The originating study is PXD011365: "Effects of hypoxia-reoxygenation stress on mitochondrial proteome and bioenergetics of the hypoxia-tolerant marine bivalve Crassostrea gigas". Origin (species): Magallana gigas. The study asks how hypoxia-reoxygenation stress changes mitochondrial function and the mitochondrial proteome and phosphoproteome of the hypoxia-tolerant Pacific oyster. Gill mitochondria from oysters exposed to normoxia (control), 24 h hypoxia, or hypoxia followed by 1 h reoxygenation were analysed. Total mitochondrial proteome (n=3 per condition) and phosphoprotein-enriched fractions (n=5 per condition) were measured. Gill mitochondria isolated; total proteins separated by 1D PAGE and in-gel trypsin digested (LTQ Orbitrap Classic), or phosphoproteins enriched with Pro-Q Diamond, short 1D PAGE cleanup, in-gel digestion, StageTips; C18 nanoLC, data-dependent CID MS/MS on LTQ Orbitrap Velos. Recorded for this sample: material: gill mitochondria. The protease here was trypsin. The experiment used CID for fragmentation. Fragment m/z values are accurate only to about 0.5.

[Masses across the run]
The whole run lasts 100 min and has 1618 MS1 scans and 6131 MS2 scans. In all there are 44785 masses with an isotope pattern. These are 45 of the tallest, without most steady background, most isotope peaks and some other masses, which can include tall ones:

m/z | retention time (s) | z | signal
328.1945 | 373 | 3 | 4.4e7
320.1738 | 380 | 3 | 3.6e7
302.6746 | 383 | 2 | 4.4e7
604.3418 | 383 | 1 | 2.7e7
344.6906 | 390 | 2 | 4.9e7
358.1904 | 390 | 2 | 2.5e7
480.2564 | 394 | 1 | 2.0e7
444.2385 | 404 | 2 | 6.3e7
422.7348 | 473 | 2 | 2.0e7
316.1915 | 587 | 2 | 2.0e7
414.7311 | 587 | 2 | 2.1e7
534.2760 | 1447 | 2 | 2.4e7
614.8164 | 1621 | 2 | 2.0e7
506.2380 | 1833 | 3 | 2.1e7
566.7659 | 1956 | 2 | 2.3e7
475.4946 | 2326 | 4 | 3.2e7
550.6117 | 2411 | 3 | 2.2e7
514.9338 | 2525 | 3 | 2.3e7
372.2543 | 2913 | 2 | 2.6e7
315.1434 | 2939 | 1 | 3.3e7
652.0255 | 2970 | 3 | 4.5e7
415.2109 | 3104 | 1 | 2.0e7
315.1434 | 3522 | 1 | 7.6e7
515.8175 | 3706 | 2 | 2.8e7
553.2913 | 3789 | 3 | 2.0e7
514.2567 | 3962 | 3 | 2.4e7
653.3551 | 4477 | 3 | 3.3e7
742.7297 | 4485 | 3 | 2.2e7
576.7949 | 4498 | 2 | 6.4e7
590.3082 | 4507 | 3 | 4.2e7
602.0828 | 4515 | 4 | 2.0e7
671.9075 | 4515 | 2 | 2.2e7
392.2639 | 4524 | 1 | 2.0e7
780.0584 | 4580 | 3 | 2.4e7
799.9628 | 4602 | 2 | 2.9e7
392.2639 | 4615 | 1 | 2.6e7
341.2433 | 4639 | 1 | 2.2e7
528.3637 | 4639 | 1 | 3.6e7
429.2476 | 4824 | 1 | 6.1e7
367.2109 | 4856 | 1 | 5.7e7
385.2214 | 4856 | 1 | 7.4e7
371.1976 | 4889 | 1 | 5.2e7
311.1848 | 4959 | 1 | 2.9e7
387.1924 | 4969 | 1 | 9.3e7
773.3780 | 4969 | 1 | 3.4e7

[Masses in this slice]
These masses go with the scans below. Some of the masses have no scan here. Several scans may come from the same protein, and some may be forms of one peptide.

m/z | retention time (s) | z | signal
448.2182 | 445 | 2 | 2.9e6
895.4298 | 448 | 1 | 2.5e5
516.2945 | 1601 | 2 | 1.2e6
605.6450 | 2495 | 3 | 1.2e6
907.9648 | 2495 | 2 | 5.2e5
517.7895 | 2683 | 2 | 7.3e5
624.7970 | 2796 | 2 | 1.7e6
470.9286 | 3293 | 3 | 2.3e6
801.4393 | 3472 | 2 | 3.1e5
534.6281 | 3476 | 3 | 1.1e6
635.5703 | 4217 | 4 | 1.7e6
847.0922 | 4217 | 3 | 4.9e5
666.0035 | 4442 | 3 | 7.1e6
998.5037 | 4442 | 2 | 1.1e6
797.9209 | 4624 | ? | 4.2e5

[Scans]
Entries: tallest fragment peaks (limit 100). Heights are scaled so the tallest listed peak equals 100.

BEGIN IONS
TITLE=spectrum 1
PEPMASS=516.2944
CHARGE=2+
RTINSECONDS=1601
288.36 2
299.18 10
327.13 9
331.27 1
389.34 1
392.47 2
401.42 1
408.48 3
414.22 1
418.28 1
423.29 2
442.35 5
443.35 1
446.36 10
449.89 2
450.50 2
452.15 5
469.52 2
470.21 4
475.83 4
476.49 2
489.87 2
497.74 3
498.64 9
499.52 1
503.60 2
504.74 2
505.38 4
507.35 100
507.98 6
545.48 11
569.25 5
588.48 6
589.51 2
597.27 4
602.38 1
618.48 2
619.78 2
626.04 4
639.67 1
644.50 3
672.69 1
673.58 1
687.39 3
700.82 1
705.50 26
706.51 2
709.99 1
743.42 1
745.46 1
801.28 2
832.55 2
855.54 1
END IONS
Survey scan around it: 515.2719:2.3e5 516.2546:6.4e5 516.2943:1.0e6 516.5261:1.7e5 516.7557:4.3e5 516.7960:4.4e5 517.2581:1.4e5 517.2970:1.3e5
Assigned peaks:
446.36 y4
545.48 y5 +V
644.50 y6 +V
832.55 y8 +ST
470.21 b5-NH3
569.25 b6-NH3
507.35 p-H2O++
Proposed peptide: QASTVVGTLR
Confidence in the match: almost certain

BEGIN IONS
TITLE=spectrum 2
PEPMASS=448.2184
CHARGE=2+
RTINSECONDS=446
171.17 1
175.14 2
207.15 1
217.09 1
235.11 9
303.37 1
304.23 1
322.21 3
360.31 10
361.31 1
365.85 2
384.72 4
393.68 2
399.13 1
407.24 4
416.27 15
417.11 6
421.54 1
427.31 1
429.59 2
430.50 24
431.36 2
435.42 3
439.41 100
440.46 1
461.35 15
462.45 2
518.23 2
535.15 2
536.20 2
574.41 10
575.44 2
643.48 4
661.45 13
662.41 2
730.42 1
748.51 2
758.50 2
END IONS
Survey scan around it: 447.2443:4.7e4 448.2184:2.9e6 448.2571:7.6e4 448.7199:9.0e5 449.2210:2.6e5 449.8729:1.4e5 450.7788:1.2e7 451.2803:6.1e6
Assigned peaks:
360.31 y3 +GQR
461.35 y4 +T
574.41 y5 +L
661.45 y6 +S
748.51 y7 +S
235.11 b2 +M[Oxidation]S
322.21 b3 +S
435.42 b4 +L
536.20 b5 +T
643.48 y6-H2O
518.23 b5-H2O
407.24 a4
439.41 p-H2O++
361.31 y3 M+1
462.45 y4 M+1
575.44 y5 M+1
662.41 y6 M+1
Proposed peptide: M[Oxidation]SSLTGQR
Confidence in the match: almost certain

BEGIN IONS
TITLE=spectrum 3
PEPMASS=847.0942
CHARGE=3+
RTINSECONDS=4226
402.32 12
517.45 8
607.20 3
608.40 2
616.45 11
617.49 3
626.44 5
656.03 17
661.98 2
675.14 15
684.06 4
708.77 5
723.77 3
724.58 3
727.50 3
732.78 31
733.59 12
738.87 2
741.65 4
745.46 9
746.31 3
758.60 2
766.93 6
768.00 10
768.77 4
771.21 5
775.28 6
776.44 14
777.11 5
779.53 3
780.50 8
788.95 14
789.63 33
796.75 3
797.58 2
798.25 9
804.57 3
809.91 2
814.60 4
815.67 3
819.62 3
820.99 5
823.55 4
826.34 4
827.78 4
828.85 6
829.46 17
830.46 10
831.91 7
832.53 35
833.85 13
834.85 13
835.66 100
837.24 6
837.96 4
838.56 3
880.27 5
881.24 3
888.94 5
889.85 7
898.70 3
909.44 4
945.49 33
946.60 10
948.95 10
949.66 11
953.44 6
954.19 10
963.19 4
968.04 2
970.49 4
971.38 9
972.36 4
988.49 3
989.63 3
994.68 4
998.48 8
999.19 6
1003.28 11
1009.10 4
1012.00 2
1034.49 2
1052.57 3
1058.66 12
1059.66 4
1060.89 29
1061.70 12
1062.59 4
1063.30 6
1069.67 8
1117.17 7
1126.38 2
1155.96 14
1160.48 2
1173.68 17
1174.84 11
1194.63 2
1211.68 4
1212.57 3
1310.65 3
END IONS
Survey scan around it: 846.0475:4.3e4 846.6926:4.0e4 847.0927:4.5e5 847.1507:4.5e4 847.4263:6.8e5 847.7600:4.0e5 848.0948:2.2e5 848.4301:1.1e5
Assigned peaks:
402.32 y3 +LNR
517.45 y4 +D
616.45 y5 +V
745.46 y6 +E
832.53 y7 +S
945.49 y8 +L
1058.66 y9 +I
1173.68 y10 +D
1310.65 y11 +H
656.03 y11++
776.44 y13++ +QL
833.85 y14++ +D
948.95 y16++ +TE
998.48 y17++ +V
1155.96 y20++ +GEK
988.49 b9
798.25 b14++
1069.67 b19++
970.49 b9-H2O
1211.68 b11-H2O
788.95 b14-H2O++
1003.28 b18-H2O++
675.14 b12-H2O++ or b18+++
732.78 b13-H2O++ or b13-NH3++
617.49 y5 M+1
746.31 y6 M+1
946.60 y8 M+1
1059.66 y9 M+1
1174.84 y10 M+1
1212.57 b11-H2O M+1
Proposed peptide: QTGEKVTEDQLHDILSEVDLNR
Confidence in the match: almost certain

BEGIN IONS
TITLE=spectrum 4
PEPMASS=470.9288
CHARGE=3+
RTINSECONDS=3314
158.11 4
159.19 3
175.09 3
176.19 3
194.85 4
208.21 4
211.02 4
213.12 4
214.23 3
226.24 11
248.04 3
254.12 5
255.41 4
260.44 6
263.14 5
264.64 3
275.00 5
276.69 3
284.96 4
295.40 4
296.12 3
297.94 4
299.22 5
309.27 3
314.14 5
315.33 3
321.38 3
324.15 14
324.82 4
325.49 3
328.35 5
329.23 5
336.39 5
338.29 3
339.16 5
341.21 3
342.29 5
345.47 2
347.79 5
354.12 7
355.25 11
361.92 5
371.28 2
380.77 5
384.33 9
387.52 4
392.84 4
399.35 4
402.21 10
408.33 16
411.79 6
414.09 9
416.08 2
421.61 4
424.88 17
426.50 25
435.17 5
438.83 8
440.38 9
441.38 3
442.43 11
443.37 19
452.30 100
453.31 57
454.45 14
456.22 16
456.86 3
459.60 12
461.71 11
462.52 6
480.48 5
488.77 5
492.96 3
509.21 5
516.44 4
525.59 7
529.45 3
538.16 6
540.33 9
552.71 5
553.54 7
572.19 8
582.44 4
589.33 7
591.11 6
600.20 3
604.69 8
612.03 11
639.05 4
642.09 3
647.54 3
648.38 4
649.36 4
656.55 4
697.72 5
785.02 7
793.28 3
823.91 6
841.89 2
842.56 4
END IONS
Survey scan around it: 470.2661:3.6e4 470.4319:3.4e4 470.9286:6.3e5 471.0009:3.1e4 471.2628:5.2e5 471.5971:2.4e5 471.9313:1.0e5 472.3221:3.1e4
Assigned peaks: -
Proposed peptide: no confident match

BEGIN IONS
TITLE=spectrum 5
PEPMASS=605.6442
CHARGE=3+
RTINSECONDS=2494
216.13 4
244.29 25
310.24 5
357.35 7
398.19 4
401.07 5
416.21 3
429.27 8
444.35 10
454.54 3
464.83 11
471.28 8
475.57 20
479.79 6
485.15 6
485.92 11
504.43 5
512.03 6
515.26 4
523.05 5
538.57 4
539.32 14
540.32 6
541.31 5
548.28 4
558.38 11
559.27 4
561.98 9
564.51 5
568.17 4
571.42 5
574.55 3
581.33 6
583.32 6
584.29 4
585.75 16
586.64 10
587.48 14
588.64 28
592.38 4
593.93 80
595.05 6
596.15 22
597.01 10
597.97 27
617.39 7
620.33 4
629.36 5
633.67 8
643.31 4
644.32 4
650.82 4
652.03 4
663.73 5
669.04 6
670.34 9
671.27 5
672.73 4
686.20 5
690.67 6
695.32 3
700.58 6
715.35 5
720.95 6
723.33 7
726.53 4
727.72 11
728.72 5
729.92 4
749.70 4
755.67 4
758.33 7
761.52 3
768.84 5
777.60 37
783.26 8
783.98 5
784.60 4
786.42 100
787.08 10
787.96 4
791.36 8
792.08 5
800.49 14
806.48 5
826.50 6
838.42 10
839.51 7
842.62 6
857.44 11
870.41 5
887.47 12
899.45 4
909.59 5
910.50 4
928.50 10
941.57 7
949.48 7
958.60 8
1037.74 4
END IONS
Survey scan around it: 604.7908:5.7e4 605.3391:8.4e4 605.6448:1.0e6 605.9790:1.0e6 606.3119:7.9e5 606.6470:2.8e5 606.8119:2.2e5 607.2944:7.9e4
Assigned peaks:
244.29 y2 +PK
357.35 y3 +L
558.38 y5 +SN
800.49 y7 +NQ
887.47 y8 +S
444.35 y8++
958.60 y9 +A
479.79 y9++
650.82 y12++ +QDV
216.13 b2 +SQ
416.21 b4 +TV
515.26 b5 +V
643.31 b6 +Q
758.33 b7 +D
857.44 b8 +V
928.50 b9 +A
464.83 b9++
786.42 b15++
398.19 b4-H2O
777.60 b15-H2O++
559.27 y5 M+1
Proposed peptide: SQTVVQDVASNQSNLPK
Confidence in the match: almost certain

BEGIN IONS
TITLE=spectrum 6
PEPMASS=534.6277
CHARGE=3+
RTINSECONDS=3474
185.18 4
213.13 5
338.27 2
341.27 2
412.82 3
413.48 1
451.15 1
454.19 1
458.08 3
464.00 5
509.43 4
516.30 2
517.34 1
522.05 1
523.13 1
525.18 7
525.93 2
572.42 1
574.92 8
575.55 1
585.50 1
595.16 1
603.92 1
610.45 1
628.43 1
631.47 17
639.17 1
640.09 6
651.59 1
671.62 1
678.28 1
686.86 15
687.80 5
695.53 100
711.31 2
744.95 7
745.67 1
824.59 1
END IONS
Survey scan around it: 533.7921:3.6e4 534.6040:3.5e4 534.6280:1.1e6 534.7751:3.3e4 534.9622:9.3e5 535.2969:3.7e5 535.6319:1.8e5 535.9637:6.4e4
Assigned peaks:
509.43 y8++
574.92 y9++ +M
631.47 y10++ +I
695.53 y11++ +Q
464.00 y11+++
744.95 y12++ +V
213.13 b2 +IV
341.27 b3 +Q
185.18 a2
Proposed peptide: IVQIMAEELKWNK
Confidence in the match: almost certain

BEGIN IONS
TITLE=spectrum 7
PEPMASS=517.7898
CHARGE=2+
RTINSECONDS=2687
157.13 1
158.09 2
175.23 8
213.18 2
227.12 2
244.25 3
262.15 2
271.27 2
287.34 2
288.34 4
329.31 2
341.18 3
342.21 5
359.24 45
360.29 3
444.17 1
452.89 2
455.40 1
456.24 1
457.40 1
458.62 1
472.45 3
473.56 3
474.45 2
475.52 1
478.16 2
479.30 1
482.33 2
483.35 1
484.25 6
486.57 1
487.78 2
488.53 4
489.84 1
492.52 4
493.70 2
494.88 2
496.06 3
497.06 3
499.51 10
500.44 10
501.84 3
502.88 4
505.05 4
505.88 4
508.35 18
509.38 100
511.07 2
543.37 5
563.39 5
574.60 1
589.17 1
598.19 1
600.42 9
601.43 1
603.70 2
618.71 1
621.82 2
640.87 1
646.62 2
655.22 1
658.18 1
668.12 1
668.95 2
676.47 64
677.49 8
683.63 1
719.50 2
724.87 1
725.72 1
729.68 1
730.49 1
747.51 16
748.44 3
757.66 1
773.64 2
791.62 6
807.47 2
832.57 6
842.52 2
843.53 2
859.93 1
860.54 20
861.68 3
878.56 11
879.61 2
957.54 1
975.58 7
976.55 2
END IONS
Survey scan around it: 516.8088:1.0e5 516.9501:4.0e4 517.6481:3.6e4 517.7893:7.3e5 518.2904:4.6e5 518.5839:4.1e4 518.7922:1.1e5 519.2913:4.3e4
Assigned peaks:
175.23 y1 +R
288.34 y2 +L
492.52 y4 +GF
563.39 y5 +A
676.47 y6 +L
791.62 y7 +D
878.56 y8 +S
244.25 b2 +RS
359.24 b3 +D
472.45 b4 +L
543.37 b5 +A
600.42 b6 +G
747.51 b7 +F
860.54 b8 +L
271.27 y2-NH3
341.18 b3-H2O
342.21 b3-NH3
832.57 a8
508.35 p-H2O++
360.29 b3 M+1
493.70 y4 M+1
601.43 b6 M+1
677.49 y6 M+1
748.44 b7 M+1
861.68 b8 M+1
879.61 y8 M+1
Proposed peptide: RSDLAGFLR
Confidence in the match: almost certain

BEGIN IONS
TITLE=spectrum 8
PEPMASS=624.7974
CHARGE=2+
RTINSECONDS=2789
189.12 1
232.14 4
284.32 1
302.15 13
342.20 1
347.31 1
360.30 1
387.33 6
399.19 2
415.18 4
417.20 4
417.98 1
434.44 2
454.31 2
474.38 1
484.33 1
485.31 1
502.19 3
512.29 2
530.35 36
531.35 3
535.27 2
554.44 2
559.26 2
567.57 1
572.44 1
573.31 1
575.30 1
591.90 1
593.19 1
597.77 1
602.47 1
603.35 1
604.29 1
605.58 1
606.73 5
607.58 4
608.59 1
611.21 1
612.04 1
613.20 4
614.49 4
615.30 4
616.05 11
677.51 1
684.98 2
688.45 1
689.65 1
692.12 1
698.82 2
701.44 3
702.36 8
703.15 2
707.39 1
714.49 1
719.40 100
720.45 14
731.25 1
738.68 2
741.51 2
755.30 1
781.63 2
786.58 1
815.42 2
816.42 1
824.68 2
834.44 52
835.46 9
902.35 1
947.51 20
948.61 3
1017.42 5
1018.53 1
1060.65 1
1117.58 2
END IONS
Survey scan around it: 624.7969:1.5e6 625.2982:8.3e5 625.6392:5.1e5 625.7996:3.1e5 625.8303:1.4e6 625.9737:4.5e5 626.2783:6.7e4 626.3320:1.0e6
Assigned peaks:
232.14 y2 +GR
434.44 y4 +SD
719.40 y7 +PST
834.44 y8 +D
947.51 y9 +L
559.26 y11++ +GL
302.15 b3 +MGL
415.18 b4 +L
530.35 b5 +D
1017.42 b10
417.20 y4-NH3
701.44 y7-H2O
702.36 y7-NH3
512.29 b5-H2O
387.33 a4
502.19 a5
616.05 p-H2O++
531.35 b5 M+1
720.45 y7 M+1
835.46 y8 M+1
948.61 y9 M+1
1018.53 b10 M+1
Proposed peptide: MGLLDPSTSDGR
Confidence in the match: almost certain

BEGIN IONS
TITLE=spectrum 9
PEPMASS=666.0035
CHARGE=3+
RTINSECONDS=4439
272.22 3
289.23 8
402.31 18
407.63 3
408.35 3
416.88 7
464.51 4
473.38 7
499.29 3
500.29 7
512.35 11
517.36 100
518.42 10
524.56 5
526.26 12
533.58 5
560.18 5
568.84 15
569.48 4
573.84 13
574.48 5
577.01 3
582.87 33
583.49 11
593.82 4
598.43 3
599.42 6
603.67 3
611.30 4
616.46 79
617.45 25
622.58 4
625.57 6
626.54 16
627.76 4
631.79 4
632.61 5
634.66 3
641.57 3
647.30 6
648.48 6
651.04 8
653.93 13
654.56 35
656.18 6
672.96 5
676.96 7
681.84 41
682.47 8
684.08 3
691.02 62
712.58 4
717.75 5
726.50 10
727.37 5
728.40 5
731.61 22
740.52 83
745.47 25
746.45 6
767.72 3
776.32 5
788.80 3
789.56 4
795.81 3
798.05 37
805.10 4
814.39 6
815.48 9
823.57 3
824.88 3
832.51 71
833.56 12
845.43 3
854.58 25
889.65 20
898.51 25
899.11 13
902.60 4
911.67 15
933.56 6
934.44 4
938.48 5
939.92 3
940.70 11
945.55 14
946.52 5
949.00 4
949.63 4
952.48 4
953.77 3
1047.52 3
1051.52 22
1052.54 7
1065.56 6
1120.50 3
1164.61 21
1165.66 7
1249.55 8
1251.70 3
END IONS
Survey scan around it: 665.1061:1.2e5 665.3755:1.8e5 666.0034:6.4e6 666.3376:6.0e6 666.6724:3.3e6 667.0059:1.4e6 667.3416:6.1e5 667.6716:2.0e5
Against scan 3, this peptide measures about 543.27 Da lighter. Shared peaks include scan 3's y3, y4, y5, y6, y7, y8 and y16++. Shifted by that mass, divided by the ion's charge: that scan's b14++ to 526.26 (b9++ here), b19++ to 798.05 (b14++ here).
Assigned peaks:
289.23 y2 +NR
402.31 y3 +L
517.36 y4 +D
616.46 y5 +V
745.47 y6 +E
832.51 y7 +S
945.55 y8 +L
473.38 y8++
712.58 y12++
898.51 y15++ +EDQ
949.00 y16++ +T
823.57 b7
938.48 b8 +D
1051.52 b9 +I
526.26 b9++
1164.61 b10 +L
582.87 b10++
1251.70 b11 +S
626.54 b11++
691.02 b12++ +E
740.52 b13++ +V
798.05 b14++ +D
854.58 b15++ +L
911.67 b16++ +N
272.22 y2-NH3
499.29 y4-H2O
500.29 y4-NH3
598.43 y5-H2O
728.40 y6-NH3
815.48 y7-NH3
889.65 y15-H2O++
573.84 b10-H2O++
681.84 b12-H2O++
731.61 b13-H2O++
518.42 y4 M+1
617.45 y5 M+1
746.45 y6 M+1
833.56 y7 M+1
946.52 y8 M+1
1052.54 b9 M+1
1165.66 b10 M+1
Proposed peptide: VTEDQLHDILSEVDLNR
Confidence in the match: almost certain

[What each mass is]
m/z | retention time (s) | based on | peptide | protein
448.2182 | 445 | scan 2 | M[Oxidation]SSLTGQR | Glycerol-3-phosphate dehydrogenase (A0A8W8L148)
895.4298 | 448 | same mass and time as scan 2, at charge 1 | M[Oxidation]SSLTGQR | Glycerol-3-phosphate dehydrogenase (A0A8W8L148)
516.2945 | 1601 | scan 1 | QASTVVGTLR | Chaperone activity of bc1 complex-like, mitochondrial (K1Q3G8)
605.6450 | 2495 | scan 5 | SQTVVQDVASNQSNLPK | Chaperone activity of bc1 complex-like, mitochondrial (K1Q3G8)
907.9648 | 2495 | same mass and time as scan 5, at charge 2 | SQTVVQDVASNQSNLPK | Chaperone activity of bc1 complex-like, mitochondrial (K1Q3G8)
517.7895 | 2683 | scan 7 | RSDLAGFLR | Chaperone activity of bc1 complex-like, mitochondrial (K1Q3G8)
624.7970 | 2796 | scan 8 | MGLLDPSTSDGR | Glycerol-3-phosphate dehydrogenase (A0A8W8L148)
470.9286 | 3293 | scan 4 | not assigned | -
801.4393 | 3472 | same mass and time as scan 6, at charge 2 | IVQIMAEELKWNK | Glycerol-3-phosphate dehydrogenase (A0A8W8L148)
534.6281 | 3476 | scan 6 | IVQIMAEELKWNK | Glycerol-3-phosphate dehydrogenase (A0A8W8L148)
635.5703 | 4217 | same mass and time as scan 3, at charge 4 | QTGEKVTEDQLHDILSEVDLNR | Glycerol-3-phosphate dehydrogenase (A0A8W8L148)
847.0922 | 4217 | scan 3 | QTGEKVTEDQLHDILSEVDLNR | Glycerol-3-phosphate dehydrogenase (A0A8W8L148)
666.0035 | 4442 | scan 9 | VTEDQLHDILSEVDLNR | Glycerol-3-phosphate dehydrogenase (A0A8W8L148)
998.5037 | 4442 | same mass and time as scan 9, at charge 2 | VTEDQLHDILSEVDLNR | Glycerol-3-phosphate dehydrogenase (A0A8W8L148)
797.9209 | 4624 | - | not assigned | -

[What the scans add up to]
- Scans 1, 5 and 7: 3 peptides of Chaperone activity of bc1 complex-like, mitochondrial (CGI_10013295, K1Q3G8, Magallana gigas). These scans cover residues 24-32, 69-85 and 97-106 of its 968 residues.
- Scans 2, 3, 6, 8 and 9: 5 peptides of Glycerol-3-phosphate dehydrogenase (A0A8W8L148, Magallana gigas). These scans cover residues 324-335, 508-515, 570-582 and 649-670 of its 743 residues.